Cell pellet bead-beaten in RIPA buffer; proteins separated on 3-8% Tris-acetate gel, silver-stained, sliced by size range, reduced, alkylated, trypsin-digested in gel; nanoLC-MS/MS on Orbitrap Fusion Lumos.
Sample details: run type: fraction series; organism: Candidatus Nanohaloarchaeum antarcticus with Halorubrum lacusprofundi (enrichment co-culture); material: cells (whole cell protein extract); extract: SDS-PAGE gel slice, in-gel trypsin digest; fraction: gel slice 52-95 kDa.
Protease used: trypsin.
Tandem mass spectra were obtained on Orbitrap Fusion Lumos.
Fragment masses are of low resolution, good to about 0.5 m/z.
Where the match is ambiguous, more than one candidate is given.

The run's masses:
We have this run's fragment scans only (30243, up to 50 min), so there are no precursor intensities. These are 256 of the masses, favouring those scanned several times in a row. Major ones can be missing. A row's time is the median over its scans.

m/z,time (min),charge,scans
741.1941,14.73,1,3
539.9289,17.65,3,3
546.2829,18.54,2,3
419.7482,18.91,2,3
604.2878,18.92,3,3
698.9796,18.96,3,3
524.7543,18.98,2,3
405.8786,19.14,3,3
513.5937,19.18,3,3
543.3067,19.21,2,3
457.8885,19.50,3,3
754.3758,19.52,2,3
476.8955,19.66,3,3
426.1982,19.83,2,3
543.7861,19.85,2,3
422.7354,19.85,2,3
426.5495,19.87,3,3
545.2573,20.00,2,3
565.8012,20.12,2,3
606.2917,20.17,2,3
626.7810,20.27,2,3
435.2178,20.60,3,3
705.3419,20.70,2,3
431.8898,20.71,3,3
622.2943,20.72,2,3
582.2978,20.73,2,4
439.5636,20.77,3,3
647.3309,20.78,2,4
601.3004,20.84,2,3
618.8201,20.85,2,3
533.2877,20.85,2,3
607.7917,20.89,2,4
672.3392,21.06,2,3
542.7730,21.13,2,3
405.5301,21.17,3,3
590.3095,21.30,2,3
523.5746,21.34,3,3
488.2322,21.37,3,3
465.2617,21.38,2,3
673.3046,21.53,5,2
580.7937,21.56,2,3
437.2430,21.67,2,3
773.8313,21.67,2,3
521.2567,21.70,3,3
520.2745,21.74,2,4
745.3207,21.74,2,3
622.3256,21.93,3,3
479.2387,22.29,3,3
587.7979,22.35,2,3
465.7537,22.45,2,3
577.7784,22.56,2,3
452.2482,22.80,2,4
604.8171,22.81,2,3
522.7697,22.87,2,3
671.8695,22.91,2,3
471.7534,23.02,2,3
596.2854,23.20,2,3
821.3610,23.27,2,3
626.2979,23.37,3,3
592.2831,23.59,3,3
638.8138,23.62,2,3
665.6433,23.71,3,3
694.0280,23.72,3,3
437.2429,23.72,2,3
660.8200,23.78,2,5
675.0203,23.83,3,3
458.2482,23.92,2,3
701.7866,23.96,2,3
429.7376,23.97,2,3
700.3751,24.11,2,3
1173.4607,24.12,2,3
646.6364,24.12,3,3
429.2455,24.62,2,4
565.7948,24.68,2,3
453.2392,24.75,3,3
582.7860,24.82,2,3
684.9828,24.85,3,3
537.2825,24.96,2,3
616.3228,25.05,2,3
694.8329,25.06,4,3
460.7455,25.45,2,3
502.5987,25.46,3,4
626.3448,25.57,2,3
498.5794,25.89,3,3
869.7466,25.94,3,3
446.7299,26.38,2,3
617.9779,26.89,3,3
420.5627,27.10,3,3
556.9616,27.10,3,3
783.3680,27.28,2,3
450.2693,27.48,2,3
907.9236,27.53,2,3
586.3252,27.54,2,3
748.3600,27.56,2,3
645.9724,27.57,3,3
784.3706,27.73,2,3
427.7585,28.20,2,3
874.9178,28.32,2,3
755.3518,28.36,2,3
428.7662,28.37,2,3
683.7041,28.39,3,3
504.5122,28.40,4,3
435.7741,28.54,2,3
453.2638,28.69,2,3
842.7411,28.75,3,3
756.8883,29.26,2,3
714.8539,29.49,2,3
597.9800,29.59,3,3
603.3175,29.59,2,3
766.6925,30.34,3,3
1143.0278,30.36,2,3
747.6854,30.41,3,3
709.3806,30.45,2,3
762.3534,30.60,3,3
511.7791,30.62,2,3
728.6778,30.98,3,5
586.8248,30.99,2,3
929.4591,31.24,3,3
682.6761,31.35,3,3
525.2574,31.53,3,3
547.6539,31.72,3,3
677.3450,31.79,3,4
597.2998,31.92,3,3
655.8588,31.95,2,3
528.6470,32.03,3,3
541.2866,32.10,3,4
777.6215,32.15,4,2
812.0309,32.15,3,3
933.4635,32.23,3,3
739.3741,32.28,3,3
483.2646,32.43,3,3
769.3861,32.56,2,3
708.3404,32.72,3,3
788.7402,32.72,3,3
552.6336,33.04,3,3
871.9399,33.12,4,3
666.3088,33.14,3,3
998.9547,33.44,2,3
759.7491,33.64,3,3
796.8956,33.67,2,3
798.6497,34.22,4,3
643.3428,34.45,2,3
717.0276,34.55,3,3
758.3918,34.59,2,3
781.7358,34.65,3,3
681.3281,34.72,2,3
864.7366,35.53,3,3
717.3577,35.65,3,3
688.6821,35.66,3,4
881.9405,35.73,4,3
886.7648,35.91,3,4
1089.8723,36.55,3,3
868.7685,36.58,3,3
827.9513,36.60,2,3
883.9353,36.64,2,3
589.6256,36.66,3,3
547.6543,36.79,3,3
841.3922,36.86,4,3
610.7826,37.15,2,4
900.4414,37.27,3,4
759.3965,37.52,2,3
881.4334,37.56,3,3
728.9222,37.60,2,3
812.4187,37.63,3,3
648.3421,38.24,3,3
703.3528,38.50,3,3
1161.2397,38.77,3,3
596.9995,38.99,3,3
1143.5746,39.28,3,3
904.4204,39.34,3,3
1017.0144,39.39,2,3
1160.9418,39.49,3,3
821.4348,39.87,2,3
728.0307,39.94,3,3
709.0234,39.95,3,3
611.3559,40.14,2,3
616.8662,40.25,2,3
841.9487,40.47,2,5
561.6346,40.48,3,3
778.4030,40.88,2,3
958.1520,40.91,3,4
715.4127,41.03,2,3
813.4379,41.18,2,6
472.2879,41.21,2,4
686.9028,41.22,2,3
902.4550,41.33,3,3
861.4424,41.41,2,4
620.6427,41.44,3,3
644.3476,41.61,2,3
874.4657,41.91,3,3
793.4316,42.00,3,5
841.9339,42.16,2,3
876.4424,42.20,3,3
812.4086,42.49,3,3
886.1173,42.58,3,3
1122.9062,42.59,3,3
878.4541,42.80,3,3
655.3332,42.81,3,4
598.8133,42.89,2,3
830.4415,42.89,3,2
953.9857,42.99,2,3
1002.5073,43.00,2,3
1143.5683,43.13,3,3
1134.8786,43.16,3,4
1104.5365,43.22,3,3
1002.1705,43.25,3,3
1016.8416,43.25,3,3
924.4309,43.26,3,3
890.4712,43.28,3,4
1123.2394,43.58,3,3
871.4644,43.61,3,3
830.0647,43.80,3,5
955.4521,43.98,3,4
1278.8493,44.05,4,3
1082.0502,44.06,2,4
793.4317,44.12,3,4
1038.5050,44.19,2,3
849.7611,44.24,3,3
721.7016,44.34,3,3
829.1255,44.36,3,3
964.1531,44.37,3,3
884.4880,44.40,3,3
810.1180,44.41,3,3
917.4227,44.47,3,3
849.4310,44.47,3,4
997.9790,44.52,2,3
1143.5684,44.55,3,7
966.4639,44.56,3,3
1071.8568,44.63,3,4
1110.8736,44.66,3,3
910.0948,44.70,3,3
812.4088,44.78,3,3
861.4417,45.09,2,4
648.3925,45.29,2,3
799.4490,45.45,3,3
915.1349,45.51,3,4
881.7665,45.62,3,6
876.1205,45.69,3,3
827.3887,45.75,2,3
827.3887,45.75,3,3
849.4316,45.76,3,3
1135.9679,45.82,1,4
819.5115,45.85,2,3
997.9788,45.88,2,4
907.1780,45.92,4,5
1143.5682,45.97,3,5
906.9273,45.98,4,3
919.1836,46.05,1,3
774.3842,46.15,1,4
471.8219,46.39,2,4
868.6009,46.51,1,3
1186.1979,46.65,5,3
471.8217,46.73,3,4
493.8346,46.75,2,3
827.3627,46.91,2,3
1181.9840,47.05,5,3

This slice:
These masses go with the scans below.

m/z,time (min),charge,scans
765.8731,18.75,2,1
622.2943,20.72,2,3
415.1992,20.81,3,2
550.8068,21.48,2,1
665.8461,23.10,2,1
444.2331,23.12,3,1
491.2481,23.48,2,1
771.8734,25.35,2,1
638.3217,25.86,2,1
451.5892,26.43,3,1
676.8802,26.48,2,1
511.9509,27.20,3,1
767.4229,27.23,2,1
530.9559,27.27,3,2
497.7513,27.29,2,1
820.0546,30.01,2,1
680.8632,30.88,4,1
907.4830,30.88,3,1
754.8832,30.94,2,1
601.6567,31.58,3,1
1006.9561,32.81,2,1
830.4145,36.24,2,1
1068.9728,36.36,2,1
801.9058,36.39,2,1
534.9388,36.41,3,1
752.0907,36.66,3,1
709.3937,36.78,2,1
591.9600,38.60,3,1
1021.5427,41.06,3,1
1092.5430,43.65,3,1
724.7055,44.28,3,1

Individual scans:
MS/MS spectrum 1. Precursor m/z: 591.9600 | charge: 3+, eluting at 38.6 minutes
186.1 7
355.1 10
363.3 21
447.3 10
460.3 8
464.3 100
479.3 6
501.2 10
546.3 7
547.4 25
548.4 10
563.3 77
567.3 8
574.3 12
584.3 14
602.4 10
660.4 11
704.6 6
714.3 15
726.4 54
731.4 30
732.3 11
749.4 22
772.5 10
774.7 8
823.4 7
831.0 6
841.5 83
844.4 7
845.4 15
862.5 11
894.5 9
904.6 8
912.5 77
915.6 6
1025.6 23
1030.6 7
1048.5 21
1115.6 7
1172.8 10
Sequences that fit:
#1 ANSDLTFLADYVTTSR - 99%
Peak labels:
* 186.1 = b2+
* 363.3 = y3+
* 447.3 = y4-NH3+
* 464.3 = y4+
* 501.2 = b5+
* 546.3 = y5-NH3+
* 563.3 = y5+
* 574.3 = a6+
* 584.3 = b6-H2O+
* 602.4 = b6+
* 726.4 = y6+
* 731.4 = b7-H2O+
* 749.4 = b7+
* 823.4 = y7-H2O+
* 841.5 = y7+
* 844.4 = b8-H2O+
* 845.4 = b8-NH3+
* 862.5 = b8+
* 894.5 = y8-H2O+
* 912.5 = y8+
* 915.6 = b9-H2O+
* 1025.6 = y9+
* 1030.6 = b10-H2O+
* 1048.5 = b10+
* 1172.8 = y10+

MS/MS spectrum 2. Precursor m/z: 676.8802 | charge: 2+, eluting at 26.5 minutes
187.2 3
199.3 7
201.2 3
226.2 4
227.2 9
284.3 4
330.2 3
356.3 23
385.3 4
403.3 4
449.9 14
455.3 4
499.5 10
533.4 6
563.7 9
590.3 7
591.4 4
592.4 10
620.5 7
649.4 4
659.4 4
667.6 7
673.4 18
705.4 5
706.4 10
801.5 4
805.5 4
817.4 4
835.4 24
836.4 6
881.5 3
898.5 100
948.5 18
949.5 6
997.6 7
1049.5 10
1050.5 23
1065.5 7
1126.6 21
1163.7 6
Sequences that fit:
#1 LIEVPKPNTEGR - 99%
Peak labels:
* 199.3 = a2+
* 227.2 = b2+
* 356.3 = b3+
* 449.9 = y8++
* 455.3 = b4+
* 499.5 = y9++
* 563.7 = y10++
* 620.5 = y11++
* 673.4 = y6+
* 801.5 = y7+
* 881.5 = y8-NH3+
* 898.5 = y8+
* 997.6 = y9+
* 1126.6 = y10+

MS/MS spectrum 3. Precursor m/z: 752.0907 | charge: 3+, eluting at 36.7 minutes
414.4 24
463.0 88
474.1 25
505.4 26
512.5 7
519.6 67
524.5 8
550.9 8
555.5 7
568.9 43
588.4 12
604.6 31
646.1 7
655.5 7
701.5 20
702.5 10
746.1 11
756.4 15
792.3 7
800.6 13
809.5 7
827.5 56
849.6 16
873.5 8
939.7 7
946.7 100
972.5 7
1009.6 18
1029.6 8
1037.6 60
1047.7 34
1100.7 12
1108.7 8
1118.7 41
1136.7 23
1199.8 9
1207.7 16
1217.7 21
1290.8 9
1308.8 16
Sequences that fit:
#1 LAHRYDAPIIASPFTLELVK - 90%
Peak labels:
* 414.4 = b7++
* 463.0 = b8++
* 474.1 = y8++
* 519.6 = b9++
* 646.1 = b12-H2O++
* 702.5 = y6+
* 746.1 = prec-H2O+++
* 756.4 = b6+
* 809.5 = b7-H2O+
* 827.5 = b7+ or b15++
* 849.6 = y7+
* 939.7 = b17-H2O++
* 946.7 = y8+
* 1009.6 = a9+
* 1037.6 = b9+
* 1199.8 = y11-H2O+
* 1217.7 = y11+
* 1290.8 = b12-H2O+
* 1308.8 = b12+

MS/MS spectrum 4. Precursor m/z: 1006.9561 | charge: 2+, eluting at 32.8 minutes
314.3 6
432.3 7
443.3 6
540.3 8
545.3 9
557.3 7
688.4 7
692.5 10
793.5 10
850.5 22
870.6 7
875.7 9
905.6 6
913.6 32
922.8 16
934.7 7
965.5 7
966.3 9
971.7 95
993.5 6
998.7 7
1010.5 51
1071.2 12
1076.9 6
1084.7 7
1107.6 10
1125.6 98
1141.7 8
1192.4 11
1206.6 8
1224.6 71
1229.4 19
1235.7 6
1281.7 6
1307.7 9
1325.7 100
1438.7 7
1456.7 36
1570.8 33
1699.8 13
Sequences that fit: unknown

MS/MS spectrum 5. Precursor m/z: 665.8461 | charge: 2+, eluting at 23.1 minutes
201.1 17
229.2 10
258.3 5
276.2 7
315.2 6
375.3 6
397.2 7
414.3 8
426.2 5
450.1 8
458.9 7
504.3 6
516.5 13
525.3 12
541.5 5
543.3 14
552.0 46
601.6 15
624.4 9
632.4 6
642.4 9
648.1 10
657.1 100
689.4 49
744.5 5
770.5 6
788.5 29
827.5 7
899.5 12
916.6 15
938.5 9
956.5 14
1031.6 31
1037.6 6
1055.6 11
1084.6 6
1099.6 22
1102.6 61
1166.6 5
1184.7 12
Sequences that fit:
#1 EVADQVGKEVEK - 99%
Peak labels:
* 201.1 = a2+
* 229.2 = b2+
* 258.3 = y2-H2O+
* 276.2 = y2+
* 375.3 = y3+
* 397.2 = b4-H2O+
* 414.3 = b8++
* 458.9 = y8++
* 504.3 = y4+
* 516.5 = y9++
* 525.3 = b5-H2O+
* 543.3 = b5+
* 552.0 = y10++
* 601.6 = y11++
* 624.4 = b6-H2O+
* 632.4 = y5+
* 642.4 = b6+
* 657.1 = prec-H2O++
* 689.4 = y6+
* 770.5 = y7-H2O+
* 788.5 = y7+
* 827.5 = b8+
* 899.5 = y8-NH3+
* 916.6 = y8+
* 938.5 = b9-H2O+
* 956.5 = b9+
* 1031.6 = y9+
* 1037.6 = b10-H2O+
* 1055.6 = b10+
* 1084.6 = y10-H2O+
* 1102.6 = y10+
* 1166.6 = b11-H2O+
* 1184.7 = b11+

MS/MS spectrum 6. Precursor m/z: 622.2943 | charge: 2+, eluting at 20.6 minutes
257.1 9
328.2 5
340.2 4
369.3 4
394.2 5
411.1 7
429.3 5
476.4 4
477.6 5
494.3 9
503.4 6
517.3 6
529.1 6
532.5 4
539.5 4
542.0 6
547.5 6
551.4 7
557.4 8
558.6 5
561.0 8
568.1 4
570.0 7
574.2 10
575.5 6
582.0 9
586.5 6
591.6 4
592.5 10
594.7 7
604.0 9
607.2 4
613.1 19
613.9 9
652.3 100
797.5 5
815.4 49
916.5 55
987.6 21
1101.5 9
Sequences that fit:
#1 AANATYPGEGHR - 99%
Peak labels:
* 257.1 = b3+
* 328.2 = b4+
* 369.3 = y3+
* 411.1 = b5-H2O+
* 429.3 = b5+
* 494.3 = y9++
* 551.4 = y10++
* 574.2 = b6-H2O+
* 592.5 = b6+
* 613.1 = prec-H2O++
* 652.3 = y6+
* 797.5 = y7-H2O+
* 815.4 = y7+
* 916.5 = y8+
* 987.6 = y9+
* 1101.5 = y10+

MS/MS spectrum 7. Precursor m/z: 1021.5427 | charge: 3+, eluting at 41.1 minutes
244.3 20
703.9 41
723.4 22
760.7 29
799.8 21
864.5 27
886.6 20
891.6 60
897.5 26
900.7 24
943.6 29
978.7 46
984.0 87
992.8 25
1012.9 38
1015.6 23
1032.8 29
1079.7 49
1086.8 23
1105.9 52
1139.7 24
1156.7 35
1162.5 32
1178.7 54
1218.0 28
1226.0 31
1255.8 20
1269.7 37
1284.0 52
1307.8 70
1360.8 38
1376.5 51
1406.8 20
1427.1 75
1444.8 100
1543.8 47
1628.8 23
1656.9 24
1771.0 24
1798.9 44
Sequences that fit:
#1 LPTGQDQLFVGLHLVHEVTSPQAFGMLK - 99%
Peak labels:
* 703.9 = b13++
* 723.4 = b7-NH3+
* 760.7 = b14++
* 799.8 = b22+++
* 891.6 = y8+
* 897.5 = y16++
* 978.7 = y9+
* 992.8 = b18++
* 1015.6 = prec-H2O+++
* 1079.7 = y10+
* 1086.8 = b20++
* 1105.9 = y20++
* 1139.7 = b11-NH3+
* 1156.7 = b11+
* 1162.5 = y21++
* 1178.7 = y11+
* 1218.0 = y22-NH3++
* 1226.0 = b23-H2O++ or y22++
* 1269.7 = b12+
* 1284.0 = y23++
* 1307.8 = y12+
* 1376.5 = y25++
* 1406.8 = b13+
* 1427.1 = y26++
* 1444.8 = y13+
* 1543.8 = y14+
* 1656.9 = y15+

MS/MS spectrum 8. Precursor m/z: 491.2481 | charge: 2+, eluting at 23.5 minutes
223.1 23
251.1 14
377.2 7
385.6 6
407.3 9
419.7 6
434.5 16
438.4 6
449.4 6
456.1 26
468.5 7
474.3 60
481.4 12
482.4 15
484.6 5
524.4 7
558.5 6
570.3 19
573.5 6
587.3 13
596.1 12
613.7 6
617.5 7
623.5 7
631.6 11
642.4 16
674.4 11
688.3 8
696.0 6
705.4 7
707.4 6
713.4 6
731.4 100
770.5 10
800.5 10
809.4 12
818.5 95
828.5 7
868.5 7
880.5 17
Sequences that fit:
#1 YSGSIPTEK - 99%
Peak labels:
* 223.1 = a2+
* 251.1 = b2+
* 474.3 = y4+
* 482.4 = prec-H2O++
* 570.3 = y5-NH3+
* 587.3 = y5+
* 674.4 = y6+
* 688.3 = b7-H2O+
* 713.4 = y7-H2O+
* 731.4 = y7+
* 800.5 = y8-H2O+
* 818.5 = y8+

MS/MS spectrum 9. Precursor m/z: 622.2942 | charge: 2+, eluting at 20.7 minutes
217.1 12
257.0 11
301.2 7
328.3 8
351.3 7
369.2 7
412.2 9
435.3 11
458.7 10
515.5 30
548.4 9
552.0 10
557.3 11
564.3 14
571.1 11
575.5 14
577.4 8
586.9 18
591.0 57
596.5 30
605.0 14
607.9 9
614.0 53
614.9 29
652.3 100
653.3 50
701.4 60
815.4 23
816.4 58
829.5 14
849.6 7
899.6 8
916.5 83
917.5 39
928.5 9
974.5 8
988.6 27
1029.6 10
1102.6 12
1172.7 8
Same precursor as scan 6 and at about the same time. Shared peaks include scan 6's b3+, b4+, y3+, y6+, y7+ and y8+.
Sequences that fit:
#1 AANATYPGEGHR - 99%
Peak labels:
* 257.0 = b3+
* 328.3 = b4+
* 351.3 = y3-H2O+
* 369.2 = y3+
* 412.2 = b5-NH3+
* 458.7 = y8++
* 564.3 = a6+
* 586.9 = y11++
* 652.3 = y6+
* 653.3 = y6+ 13C
* 815.4 = y7+
* 916.5 = y8+
* 917.5 = y8+ 13C
* 1172.7 = y11+

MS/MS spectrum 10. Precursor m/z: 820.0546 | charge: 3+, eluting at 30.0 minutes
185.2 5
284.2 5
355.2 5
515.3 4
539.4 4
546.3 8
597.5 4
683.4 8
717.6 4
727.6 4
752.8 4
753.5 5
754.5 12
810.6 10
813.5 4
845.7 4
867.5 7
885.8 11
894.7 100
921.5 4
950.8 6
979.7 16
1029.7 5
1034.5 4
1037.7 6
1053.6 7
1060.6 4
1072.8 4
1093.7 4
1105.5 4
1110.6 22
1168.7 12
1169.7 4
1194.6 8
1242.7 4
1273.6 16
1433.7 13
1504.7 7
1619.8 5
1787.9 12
Sequences that fit:
#1 IAESVGIPADAC(cam)YGGEIAHQENR with an M+1 precursor - 99%
Peak labels:
* 185.2 = b2+
* 539.4 = b6-H2O+
* 546.3 = y4+
* 683.4 = y5+
* 717.6 = y12++
* 754.5 = y6+
* 810.6 = y14++
* 867.5 = y7+
* 885.8 = y16-H2O++ or y16-NH3++
* 894.7 = y16++
* 979.7 = y18++
* 1053.6 = y9+
* 1072.8 = y20++
* 1093.7 = y10-NH3+
* 1110.6 = y10+
* 1273.6 = y11+
* 1433.7 = y12+
* 1504.7 = y13+
* 1619.8 = y14+
* 1787.9 = y16+

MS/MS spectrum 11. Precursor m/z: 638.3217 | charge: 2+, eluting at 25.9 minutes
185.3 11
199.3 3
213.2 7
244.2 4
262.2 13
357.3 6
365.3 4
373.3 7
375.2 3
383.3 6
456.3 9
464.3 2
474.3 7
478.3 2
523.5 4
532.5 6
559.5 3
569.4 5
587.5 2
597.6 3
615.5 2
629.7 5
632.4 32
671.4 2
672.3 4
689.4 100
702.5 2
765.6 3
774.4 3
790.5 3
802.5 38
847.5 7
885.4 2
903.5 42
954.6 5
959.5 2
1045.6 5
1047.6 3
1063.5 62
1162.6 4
Sequences that fit:
#1 IVC(cam)TIGPASDSR - 99%
Peak labels:
* 185.3 = a2+
* 213.2 = b2+
* 244.2 = y2-H2O+
* 262.2 = y2+
* 373.3 = b3+
* 456.3 = b4-H2O+
* 464.3 = y4+
* 474.3 = b4+
* 532.5 = y10++
* 559.5 = a5+
* 569.4 = b5-H2O+
* 587.5 = b5+
* 632.4 = y6+
* 671.4 = y7-H2O+
* 672.3 = y7-NH3+
* 689.4 = y7+
* 802.5 = y8+
* 885.4 = y9-H2O+
* 903.5 = y9+
* 1045.6 = y10-H2O+
* 1063.5 = y10+
* 1162.6 = y11+

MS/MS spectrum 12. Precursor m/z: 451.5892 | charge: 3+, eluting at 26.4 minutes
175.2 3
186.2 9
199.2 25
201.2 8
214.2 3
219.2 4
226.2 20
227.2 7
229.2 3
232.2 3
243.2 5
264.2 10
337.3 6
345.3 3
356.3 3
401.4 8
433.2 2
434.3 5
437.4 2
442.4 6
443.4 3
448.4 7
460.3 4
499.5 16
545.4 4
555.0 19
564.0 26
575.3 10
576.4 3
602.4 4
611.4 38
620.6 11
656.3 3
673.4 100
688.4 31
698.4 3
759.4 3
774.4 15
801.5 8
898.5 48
Same neutral mass as scan 2, at another charge and at about the same time. Shared peaks include that scan's b3+, y6+, y7+, y8+, y9++, y10++ and y11++.
Sequences that fit:
#1 LIEVPKPNTEGR - 99%
Peak labels:
* 175.2 = y1+
* 199.2 = a2+
* 214.2 = y2-H2O+
* 232.2 = y2+
* 337.3 = y6++
* 356.3 = b3+
* 401.4 = y7++
* 499.5 = y9++
* 555.0 = y10-H2O++
* 564.0 = y10++
* 611.4 = y11-H2O++
* 620.6 = y11++
* 656.3 = y6-NH3+
* 673.4 = y6+
* 801.5 = y7+
* 898.5 = y8+

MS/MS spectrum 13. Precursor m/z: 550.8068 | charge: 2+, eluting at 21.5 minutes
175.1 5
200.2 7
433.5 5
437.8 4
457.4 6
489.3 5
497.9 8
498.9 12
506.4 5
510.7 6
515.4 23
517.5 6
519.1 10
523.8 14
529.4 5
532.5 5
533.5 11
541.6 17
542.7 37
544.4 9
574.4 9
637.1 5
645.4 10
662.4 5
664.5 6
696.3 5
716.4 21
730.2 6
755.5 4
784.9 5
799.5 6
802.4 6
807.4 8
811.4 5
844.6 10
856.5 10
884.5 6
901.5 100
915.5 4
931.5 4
Sequences that fit:
#1 AKGQAEEIVR - 99%
Peak labels:
* 175.1 = y1+
* 200.2 = b2+
* 515.4 = y9++
* 542.7 = prec-NH3++
* 645.4 = y5+
* 696.3 = b7-H2O+
* 716.4 = y6+
* 799.5 = a8+
* 844.6 = y7+
* 884.5 = y8-NH3+
* 901.5 = y8+

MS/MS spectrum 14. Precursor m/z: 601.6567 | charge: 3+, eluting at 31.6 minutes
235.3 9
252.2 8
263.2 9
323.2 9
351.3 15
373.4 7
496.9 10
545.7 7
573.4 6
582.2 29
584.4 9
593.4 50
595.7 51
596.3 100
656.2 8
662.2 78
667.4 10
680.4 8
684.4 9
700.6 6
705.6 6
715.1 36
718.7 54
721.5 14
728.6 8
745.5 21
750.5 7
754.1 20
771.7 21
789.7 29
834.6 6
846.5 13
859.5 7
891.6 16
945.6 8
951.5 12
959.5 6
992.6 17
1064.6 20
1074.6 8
Sequences that fit:
#1 QPAALC(cam)GLTGLKPTYGR - 99%
Peak labels:
* 351.3 = b4-NH3+
* 496.9 = y9++
* 582.2 = y11++
* 593.4 = y5+
* 595.7 = prec-H2O+++
* 662.2 = y12++
* 680.4 = b7-H2O+
* 718.7 = y13++
* 721.5 = y6+
* 754.1 = y14++
* 789.7 = y15++
* 834.6 = y7+
* 891.6 = y8+
* 951.5 = b10-H2O+
* 992.6 = y9+
* 1064.6 = b11-H2O+

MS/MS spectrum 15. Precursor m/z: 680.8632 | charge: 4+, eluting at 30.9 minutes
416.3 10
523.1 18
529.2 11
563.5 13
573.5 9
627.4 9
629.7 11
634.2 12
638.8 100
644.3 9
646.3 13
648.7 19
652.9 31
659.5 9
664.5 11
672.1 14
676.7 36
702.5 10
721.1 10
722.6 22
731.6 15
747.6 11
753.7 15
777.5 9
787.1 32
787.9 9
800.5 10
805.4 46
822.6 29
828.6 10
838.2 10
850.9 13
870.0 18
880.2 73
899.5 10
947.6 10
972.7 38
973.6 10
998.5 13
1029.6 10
Sequences that fit:
#1 LGHGVVTIGKDAEGARADVEESLAVAR - 99%
Peak labels:
* 416.3 = y4+
* 563.5 = b6+
* 664.5 = b7+
* 676.7 = prec-H2O++++
* 722.6 = y14++
* 777.5 = b8+
* 787.1 = y15++
* 805.4 = y24+++
* 822.6 = y16++
* 880.2 = y17++
* 972.7 = y19++

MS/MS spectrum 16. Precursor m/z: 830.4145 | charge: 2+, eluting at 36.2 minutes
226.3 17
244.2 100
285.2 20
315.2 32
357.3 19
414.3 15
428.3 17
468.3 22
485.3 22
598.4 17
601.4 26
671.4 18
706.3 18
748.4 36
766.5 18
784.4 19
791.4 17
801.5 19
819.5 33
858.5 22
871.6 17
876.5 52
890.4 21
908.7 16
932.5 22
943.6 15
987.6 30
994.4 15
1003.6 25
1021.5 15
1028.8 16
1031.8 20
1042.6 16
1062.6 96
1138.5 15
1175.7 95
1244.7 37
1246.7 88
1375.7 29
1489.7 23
Sequences that fit:
#1 GINEALE(cam)QFDEIPK - 90%
Peak labels:
* 226.3 = y2-H2O+
* 244.2 = y2+
* 285.2 = b3+
* 357.3 = y3+
* 414.3 = b4+
* 468.3 = b5-NH3+
* 485.3 = b5+
* 598.4 = b6+
* 601.4 = y5+
* 748.4 = y6+
* 784.4 = b7+
* 858.5 = y7-H2O+
* 876.5 = y7+
* 1042.6 = b9-NH3+
* 1062.6 = y8+
* 1175.7 = y9+
* 1246.7 = y10+
* 1375.7 = y11+
* 1489.7 = y12+

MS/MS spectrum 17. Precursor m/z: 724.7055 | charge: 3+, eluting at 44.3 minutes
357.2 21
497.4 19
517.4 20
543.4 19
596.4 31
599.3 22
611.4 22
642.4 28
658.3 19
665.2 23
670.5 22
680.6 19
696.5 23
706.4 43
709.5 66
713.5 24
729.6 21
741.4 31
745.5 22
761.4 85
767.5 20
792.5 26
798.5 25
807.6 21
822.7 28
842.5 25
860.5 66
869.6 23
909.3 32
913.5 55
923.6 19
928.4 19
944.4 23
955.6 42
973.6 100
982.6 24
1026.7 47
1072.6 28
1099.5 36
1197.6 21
Sequences that fit:
#1 ITAAIEAGADWVLVDEADVGR with an M+1 precursor - 99%
Peak labels:
* 357.2 = b4+
* 517.4 = y5+
* 599.3 = b6+
* 642.4 = a7+
* 670.5 = b7+
* 706.4 = b14++
* 709.5 = b8-H2O+
* 761.4 = y7+
* 798.5 = b9+
* 842.5 = y8-H2O+ or y16-H2O++
* 860.5 = y8+
* 913.5 = b10+
* 973.6 = y9+
* 1072.6 = y10+
* 1099.5 = b11+

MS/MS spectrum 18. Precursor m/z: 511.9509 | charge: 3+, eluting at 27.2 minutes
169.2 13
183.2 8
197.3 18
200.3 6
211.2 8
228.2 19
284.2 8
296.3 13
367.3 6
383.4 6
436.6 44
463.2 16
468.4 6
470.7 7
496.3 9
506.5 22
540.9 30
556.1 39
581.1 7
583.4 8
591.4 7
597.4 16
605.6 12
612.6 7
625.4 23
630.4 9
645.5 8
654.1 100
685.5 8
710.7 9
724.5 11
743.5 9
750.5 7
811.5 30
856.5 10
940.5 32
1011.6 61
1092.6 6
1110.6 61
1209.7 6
Sequences that fit:
#1 INPVVAESVNQVHK - 99%
Peak labels:
* 200.3 = a2+
* 211.2 = b2-NH3+
* 228.2 = b2+
* 284.2 = y2+
* 383.4 = y3+
* 436.6 = y12+++
* 470.7 = y8++
* 506.5 = y9++
* 556.1 = y10++
* 605.6 = y11++
* 625.4 = y5+
* 654.1 = y12++
* 685.5 = b13-H2O++
* 710.7 = y13++
* 724.5 = y6+
* 811.5 = y7+
* 940.5 = y8+
* 1011.6 = y9+
* 1092.6 = y10-H2O+
* 1110.6 = y10+
* 1209.7 = y11+

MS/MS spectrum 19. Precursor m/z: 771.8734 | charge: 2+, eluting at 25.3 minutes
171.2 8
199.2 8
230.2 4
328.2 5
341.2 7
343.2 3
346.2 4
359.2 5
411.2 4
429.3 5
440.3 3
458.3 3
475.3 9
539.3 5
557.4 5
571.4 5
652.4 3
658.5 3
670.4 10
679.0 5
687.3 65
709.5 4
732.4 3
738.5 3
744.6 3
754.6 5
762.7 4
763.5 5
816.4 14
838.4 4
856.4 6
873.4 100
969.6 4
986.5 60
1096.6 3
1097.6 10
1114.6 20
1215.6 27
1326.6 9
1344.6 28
Sequences that fit:
#1 VVETQLGEPDENGR - 99%
Peak labels:
* 171.2 = a2+
* 199.2 = b2+
* 346.2 = y3+
* 411.2 = b4-H2O+
* 429.3 = b4+
* 458.3 = y4-NH3+
* 475.3 = y4+
* 539.3 = b5-H2O+
* 557.4 = b5+
* 652.4 = b6-H2O+
* 670.4 = b6+
* 687.3 = y6+
* 709.5 = b7-H2O+
* 816.4 = y7+
* 838.4 = b8-H2O+
* 873.4 = y8+
* 969.6 = y9-NH3+
* 986.5 = y9+
* 1096.6 = y10-H2O+
* 1097.6 = y10-NH3+
* 1114.6 = y10+
* 1215.6 = y11+
* 1326.6 = y12-H2O+
* 1344.6 = y12+

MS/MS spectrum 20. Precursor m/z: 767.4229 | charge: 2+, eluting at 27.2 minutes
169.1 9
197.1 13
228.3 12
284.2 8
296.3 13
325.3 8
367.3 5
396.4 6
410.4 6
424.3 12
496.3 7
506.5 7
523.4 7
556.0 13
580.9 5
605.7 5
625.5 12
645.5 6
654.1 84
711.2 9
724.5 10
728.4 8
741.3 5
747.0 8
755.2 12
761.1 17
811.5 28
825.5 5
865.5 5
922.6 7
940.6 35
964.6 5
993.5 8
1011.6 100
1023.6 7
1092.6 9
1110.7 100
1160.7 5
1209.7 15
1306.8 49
Same neutral mass as scan 18, at another charge and at about the same time. Recurring here: scan 18's y7+, y8+, y9+, y10+, y10++, y11+, y11++ and y12++.
Sequences that fit:
#1 INPVVAESVNQVHK - 99%
Peak labels:
* 228.3 = b2+
* 284.2 = y2+
* 325.3 = b3+
* 396.4 = a4+
* 424.3 = b4+
* 523.4 = b5+
* 556.0 = y10++
* 605.7 = y11++
* 625.5 = y5+
* 654.1 = y12++
* 711.2 = y13++
* 724.5 = y6+
* 811.5 = y7+
* 922.6 = y8-H2O+
* 940.6 = y8+
* 993.5 = y9-H2O+
* 1011.6 = y9+
* 1023.6 = b10+
* 1092.6 = y10-H2O+
* 1110.7 = y10+
* 1209.7 = y11+
* 1306.8 = y12+

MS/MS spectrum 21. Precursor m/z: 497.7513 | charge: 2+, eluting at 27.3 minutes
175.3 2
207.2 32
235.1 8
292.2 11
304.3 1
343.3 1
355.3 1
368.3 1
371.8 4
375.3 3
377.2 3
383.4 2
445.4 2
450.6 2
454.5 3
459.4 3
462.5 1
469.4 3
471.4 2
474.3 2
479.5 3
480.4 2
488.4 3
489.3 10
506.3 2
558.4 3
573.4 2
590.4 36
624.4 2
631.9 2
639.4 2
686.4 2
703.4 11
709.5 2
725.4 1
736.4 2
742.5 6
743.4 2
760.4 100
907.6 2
Sequences that fit:
#1 SFGLTNAER - 99%
Peak labels:
* 175.3 = y1+
* 207.2 = a2+
* 235.1 = b2+
* 292.2 = b3+
* 304.3 = y2+
* 371.8 = y7-H2O++
* 375.3 = y3+
* 377.2 = a4+
* 454.5 = y8++
* 471.4 = y4-H2O+
* 488.4 = b5-H2O+
* 489.3 = y4+
* 506.3 = b5+
* 590.4 = y5+
* 686.4 = y6-NH3+
* 703.4 = y6+
* 742.5 = y7-H2O+
* 760.4 = y7+

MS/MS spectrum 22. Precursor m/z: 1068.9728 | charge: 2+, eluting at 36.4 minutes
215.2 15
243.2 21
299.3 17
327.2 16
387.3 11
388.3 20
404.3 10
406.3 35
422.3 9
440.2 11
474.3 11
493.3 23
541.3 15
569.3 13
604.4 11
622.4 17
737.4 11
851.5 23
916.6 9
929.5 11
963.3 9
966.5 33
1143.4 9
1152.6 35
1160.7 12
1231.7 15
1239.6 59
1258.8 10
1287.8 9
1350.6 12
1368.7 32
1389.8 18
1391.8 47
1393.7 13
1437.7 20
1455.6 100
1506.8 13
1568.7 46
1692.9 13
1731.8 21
Sequences that fit:
#1 ELYYLSESWDNDEAQFK - 99%
Peak labels:
* 215.2 = a2+
* 243.2 = b2+
* 388.3 = b3-H2O+
* 404.3 = y3-H2O+
* 406.3 = b3+
* 422.3 = y3+
* 493.3 = y4+
* 541.3 = a4+
* 569.3 = b4+
* 604.4 = y5-H2O+
* 622.4 = y5+
* 737.4 = y6+
* 851.5 = y7+
* 966.5 = y8+
* 1152.6 = y9+
* 1239.6 = y10+
* 1350.6 = y11-H2O+
* 1368.7 = y11+
* 1437.7 = y12-H2O+
* 1455.6 = y12+
* 1568.7 = y13+
* 1731.8 = y14+

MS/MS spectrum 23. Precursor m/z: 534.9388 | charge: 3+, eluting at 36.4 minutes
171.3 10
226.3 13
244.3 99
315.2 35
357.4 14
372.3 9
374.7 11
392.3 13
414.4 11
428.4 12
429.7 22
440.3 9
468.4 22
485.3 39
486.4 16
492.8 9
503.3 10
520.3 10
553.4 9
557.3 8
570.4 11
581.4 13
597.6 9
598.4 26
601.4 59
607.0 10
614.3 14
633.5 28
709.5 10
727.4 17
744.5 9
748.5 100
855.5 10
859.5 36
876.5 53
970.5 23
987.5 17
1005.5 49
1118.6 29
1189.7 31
Relative to scan 16, this peptide measures about 57.02 Da lighter. Recurring here: that scan's b4+, b5+, b6+, y2+, y3+, y5+, y6+ and y7+. Shifted by that mass: that scan's b7+ to 727.4, y8+ to 1005.5, y9+ to 1118.6, y10+ to 1189.7.
Sequences that fit:
#1 GINEALEQFDEIPK - 99%
Peak labels:
* 171.3 = b2+
* 226.3 = y2-H2O+
* 244.3 = y2+
* 357.4 = y3+
* 374.7 = y6++
* 414.4 = b4+
* 428.4 = b8++
* 468.4 = y4-H2O+
* 485.3 = b5+
* 486.4 = y4+
* 492.8 = b9-H2O++
* 503.3 = y8++
* 570.4 = a6+
* 581.4 = b6-NH3+
* 598.4 = b6+
* 601.4 = y5+
* 709.5 = b7-H2O+
* 727.4 = b7+
* 748.5 = y6+
* 855.5 = b8+
* 859.5 = y7-NH3+
* 876.5 = y7+
* 987.5 = y8-H2O+
* 1005.5 = y8+
* 1118.6 = y9+
* 1189.7 = y10+

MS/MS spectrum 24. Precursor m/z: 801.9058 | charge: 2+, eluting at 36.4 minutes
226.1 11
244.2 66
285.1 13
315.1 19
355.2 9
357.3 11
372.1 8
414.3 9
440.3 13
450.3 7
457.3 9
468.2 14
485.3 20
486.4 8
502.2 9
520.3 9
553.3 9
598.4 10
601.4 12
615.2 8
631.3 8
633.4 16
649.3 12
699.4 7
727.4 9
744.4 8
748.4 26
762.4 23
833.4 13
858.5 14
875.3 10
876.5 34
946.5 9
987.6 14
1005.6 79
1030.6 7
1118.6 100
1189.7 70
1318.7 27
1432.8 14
Same neutral mass as scan 23, at another charge and at about the same time. Shared peaks include that scan's y3+, y4+, y5+, y6+, y7+, y8+, y9+ and y10+.
Sequences that fit:
#1 GINEALEQFDEIPK - 99%
Peak labels:
* 226.1 = y2-H2O+
* 244.2 = y2+
* 285.1 = b3+
* 357.3 = y3+
* 414.3 = b4+
* 457.3 = a5+
* 468.2 = b5-NH3+
* 485.3 = b5+
* 486.4 = y4+
* 598.4 = b6+
* 601.4 = y5+
* 699.4 = a7+
* 727.4 = b7+
* 748.4 = y6+
* 858.5 = y7-H2O+
* 876.5 = y7+
* 987.6 = y8-H2O+
* 1005.6 = y8+
* 1118.6 = y9+
* 1189.7 = y10+
* 1318.7 = y11+
* 1432.8 = y12+

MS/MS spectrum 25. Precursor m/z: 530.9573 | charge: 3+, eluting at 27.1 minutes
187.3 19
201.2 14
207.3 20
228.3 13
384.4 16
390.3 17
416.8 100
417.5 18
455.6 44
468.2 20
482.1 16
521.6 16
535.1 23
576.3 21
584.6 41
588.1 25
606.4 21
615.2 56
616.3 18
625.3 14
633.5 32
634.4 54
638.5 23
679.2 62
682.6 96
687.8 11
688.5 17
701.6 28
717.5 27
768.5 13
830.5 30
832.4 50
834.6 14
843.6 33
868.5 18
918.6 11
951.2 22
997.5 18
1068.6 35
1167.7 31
Sequences that fit:
#1 INPVVAE(cam)SVNQVHK - 30%
#2 INPVVAESVNQVH(cam)K - 20%
#3 something unlisted - 50%
Peak labels, assuming the first:
* 228.3 = b2+
* 455.6 = y12+++
* 535.1 = y9++
* 576.3 = b6-H2O+
* 584.6 = y10++
* 625.3 = y5+
* 633.5 = y11++
* 682.6 = y12++
* 997.5 = y8+
* 1068.6 = y9+
* 1167.7 = y10+

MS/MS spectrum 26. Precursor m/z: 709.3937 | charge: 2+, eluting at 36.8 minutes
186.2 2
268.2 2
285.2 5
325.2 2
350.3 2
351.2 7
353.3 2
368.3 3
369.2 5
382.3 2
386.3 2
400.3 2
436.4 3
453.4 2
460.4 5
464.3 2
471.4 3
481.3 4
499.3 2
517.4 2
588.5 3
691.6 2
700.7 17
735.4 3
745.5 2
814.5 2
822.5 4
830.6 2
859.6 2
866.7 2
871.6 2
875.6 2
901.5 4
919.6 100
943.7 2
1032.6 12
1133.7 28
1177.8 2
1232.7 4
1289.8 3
Sequences that fit:
#1 QGVTLPSFAGLTAR - 99%
Peak labels:
* 186.2 = b2+
* 268.2 = b3-NH3+
* 285.2 = b3+
* 368.3 = b4-H2O+
* 369.2 = b4-NH3+
* 386.3 = b4+
* 471.4 = a5+
* 481.3 = b5-H2O+
* 517.4 = y5+
* 588.5 = y6+
* 700.7 = prec-H2O++
* 735.4 = y7+
* 822.5 = y8+
* 830.6 = b8+
* 919.6 = y9+
* 1032.6 = y10+
* 1133.7 = y11+
* 1232.7 = y12+
* 1289.8 = y13+

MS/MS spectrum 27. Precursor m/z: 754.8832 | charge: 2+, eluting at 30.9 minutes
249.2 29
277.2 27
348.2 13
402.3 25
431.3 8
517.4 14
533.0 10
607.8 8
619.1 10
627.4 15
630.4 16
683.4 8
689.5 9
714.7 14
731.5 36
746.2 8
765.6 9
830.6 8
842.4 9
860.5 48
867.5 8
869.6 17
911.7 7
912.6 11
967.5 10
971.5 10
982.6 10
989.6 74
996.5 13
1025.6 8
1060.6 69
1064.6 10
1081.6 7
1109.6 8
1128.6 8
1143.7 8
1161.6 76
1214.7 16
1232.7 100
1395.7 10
Sequences that fit:
#1 LYATAEETLDGAVR - 99%
Peak labels:
* 249.2 = a2+
* 277.2 = b2+
* 348.2 = b3+
* 402.3 = y4+
* 431.3 = b4-H2O+
* 517.4 = y5+
* 607.8 = y12-H2O++
* 630.4 = y6+
* 689.5 = y13-H2O++
* 731.5 = y7+
* 746.2 = prec-H2O++
* 860.5 = y8+
* 971.5 = y9-H2O+
* 989.6 = y9+
* 1060.6 = y10+
* 1143.7 = y11-H2O+
* 1161.6 = y11+
* 1214.7 = y12-H2O+
* 1232.7 = y12+
* 1395.7 = y13+

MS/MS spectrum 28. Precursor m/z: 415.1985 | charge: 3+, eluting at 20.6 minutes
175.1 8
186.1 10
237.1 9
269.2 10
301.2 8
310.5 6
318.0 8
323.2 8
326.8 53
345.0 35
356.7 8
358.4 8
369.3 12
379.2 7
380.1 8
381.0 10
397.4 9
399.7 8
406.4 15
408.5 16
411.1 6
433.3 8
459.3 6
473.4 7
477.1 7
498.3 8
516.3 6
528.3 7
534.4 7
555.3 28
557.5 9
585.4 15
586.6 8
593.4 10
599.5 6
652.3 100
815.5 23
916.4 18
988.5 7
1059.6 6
Same neutral mass as scan 9, at another charge and at about the same time. Recurring here: that scan's y3+, y6+, y7+ and y8+.
Sequences that fit:
#1 AANATYPGEGHR - 99%
Peak labels:
* 175.1 = y1+
* 326.8 = y6++
* 345.0 = b7++
* 369.3 = y3+
* 408.5 = y7++
* 411.1 = b5-H2O+
* 498.3 = y4+
* 555.3 = y5+
* 652.3 = y6+
* 815.5 = y7+
* 916.4 = y8+

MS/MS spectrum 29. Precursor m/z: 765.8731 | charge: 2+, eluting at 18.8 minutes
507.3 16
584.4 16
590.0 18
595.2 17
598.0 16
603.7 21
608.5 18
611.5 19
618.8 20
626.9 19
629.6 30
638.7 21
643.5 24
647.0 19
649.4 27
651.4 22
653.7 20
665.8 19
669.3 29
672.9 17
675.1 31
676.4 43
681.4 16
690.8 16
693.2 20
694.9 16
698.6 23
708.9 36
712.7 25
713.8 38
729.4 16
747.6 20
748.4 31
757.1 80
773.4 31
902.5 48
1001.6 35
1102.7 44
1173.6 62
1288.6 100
Sequences that fit:
#1 NQN(deam)ATVEHEATTSK - 60%
#2 NQNATVEHEATTSK with an M+1 precursor - 30%
Peak labels, assuming the first:
* 507.3 = y5+
* 611.5 = b6-H2O+
* 649.4 = b12++
* 708.9 = y13++
* 757.1 = prec-H2O++
* 773.4 = y7+
* 902.5 = y8+
* 1001.6 = y9+
* 1102.7 = y10+
* 1173.6 = y11+
* 1288.6 = y12+

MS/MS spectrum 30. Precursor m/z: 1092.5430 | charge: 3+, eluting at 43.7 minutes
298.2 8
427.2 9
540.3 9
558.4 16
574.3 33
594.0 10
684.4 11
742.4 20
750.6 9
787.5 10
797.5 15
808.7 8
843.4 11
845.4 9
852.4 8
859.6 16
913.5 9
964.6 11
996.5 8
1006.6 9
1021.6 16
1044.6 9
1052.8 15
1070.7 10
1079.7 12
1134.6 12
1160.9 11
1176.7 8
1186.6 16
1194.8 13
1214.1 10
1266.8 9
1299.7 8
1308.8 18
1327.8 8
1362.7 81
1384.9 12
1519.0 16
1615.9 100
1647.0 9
Sequences that fit:
#1 VEC(cam)GDAAAAAAGAAIFTLPGVPMIYAGQEIGQR - 90%
Peak labels:
* 558.4 = b13++
* 594.0 = b14++
* 787.5 = y7+
* 808.7 = y15++
* 845.4 = b9+
* 1021.6 = y9+
* 1044.6 = b12+
* 1134.6 = y10+
* 1186.6 = b14+
* 1299.7 = b15+
* 1362.7 = y12+
* 1519.0 = y14+
* 1615.9 = y15+

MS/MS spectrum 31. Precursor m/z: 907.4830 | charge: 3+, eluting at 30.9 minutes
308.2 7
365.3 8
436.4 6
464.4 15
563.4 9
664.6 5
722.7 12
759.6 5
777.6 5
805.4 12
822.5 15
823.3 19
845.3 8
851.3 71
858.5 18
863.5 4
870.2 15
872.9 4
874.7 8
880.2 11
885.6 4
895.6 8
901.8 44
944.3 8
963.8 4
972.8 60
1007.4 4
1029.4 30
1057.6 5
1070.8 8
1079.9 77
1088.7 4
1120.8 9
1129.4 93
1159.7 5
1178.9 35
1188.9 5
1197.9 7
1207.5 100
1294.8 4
The same neutral mass as scan 15, at another charge and at about the same time. Recurring here: scan 15's b6+, b7+, b8+, y14++, y16++, y17++, y19++ and y24+++.
Sequences that fit:
#1 LGHGVVTIGKDAEGARADVEESLAVAR - 99%
Peak labels:
* 308.2 = b3+
* 365.3 = b4+
* 436.4 = a5+
* 464.4 = b5+
* 563.4 = b6+
* 664.6 = b7+
* 722.7 = y14++
* 759.6 = b8-H2O+
* 777.6 = b8+
* 805.4 = y24+++
* 822.5 = y16++
* 870.2 = y26+++
* 880.2 = y17++
* 901.8 = prec-H2O+++
* 944.3 = y18++
* 963.8 = y19-H2O++
* 972.8 = y19++
* 1029.4 = y20++
* 1079.9 = y21++
* 1088.7 = y10+
* 1129.4 = y22++
* 1159.7 = y11+
* 1178.9 = y23++
* 1188.9 = b24++
* 1207.5 = y24++

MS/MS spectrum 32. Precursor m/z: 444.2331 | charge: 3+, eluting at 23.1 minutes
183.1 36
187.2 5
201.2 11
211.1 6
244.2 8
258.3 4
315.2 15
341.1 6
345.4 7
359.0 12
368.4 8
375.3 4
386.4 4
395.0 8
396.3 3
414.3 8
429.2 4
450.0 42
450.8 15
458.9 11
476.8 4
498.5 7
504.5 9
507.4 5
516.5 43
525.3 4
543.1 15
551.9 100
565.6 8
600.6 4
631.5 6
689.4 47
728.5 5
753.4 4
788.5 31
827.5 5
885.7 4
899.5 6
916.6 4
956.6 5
The same neutral mass as scan 5, at another charge and at about the same time. The peaks in common include scan 5's y3+, y4+, y6+, y7+, y8+, y8++, y9++ and y10++.
Sequences that fit:
#1 EVADQVGKEVEK - 99%
Peak labels:
* 201.2 = a2+
* 211.1 = b2-H2O+
* 258.3 = y2-H2O+
* 345.4 = y6++
* 368.4 = y10+++
* 375.3 = y3+
* 395.0 = y7++
* 414.3 = b8++
* 450.0 = y8-H2O++
* 458.9 = y8++
* 504.5 = y4+
* 507.4 = y9-H2O++
* 516.5 = y9++
* 525.3 = b5-H2O+
* 543.1 = b5+ or y10-H2O++
* 551.9 = y10++
* 689.4 = y6+
* 788.5 = y7+
* 827.5 = b8+
* 899.5 = y8-NH3+
* 916.6 = y8+
* 956.6 = b9+

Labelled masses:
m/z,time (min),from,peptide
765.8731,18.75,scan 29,NQN(deam)ATVEHEATTSK (uncertain)
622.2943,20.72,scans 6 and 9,AANATYPGEGHR
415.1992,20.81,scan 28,AANATYPGEGHR
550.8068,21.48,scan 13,AKGQAEEIVR
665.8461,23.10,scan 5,EVADQVGKEVEK
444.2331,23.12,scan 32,EVADQVGKEVEK
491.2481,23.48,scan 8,YSGSIPTEK
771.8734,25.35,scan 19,VVETQLGEPDENGR
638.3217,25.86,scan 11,IVC(cam)TIGPASDSR
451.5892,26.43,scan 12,LIEVPKPNTEGR
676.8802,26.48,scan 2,LIEVPKPNTEGR
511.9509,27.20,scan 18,INPVVAESVNQVHK
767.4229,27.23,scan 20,INPVVAESVNQVHK
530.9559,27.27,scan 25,INPVVAE(cam)SVNQVHK (only a guess)
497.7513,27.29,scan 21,SFGLTNAER
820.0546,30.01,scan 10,IAESVGIPADAC(cam)YGGEIAHQENR with an M+1 precursor
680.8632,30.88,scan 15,LGHGVVTIGKDAEGARADVEESLAVAR
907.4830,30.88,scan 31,LGHGVVTIGKDAEGARADVEESLAVAR
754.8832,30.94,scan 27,LYATAEETLDGAVR
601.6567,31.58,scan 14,QPAALC(cam)GLTGLKPTYGR
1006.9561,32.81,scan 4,unassigned
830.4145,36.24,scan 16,GINEALE(cam)QFDEIPK
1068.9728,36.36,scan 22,ELYYLSESWDNDEAQFK
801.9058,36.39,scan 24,GINEALEQFDEIPK
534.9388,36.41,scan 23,GINEALEQFDEIPK
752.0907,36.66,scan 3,LAHRYDAPIIASPFTLELVK
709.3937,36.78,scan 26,QGVTLPSFAGLTAR
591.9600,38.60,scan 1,ANSDLTFLADYVTTSR
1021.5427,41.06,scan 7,LPTGQDQLFVGLHLVHEVTSPQAFGMLK
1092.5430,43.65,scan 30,VEC(cam)GDAAAAAAGAAIFTLPGVPMIYAGQEIGQR
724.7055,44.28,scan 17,ITAAIEAGADWVLVDEADVGR with an M+1 precursor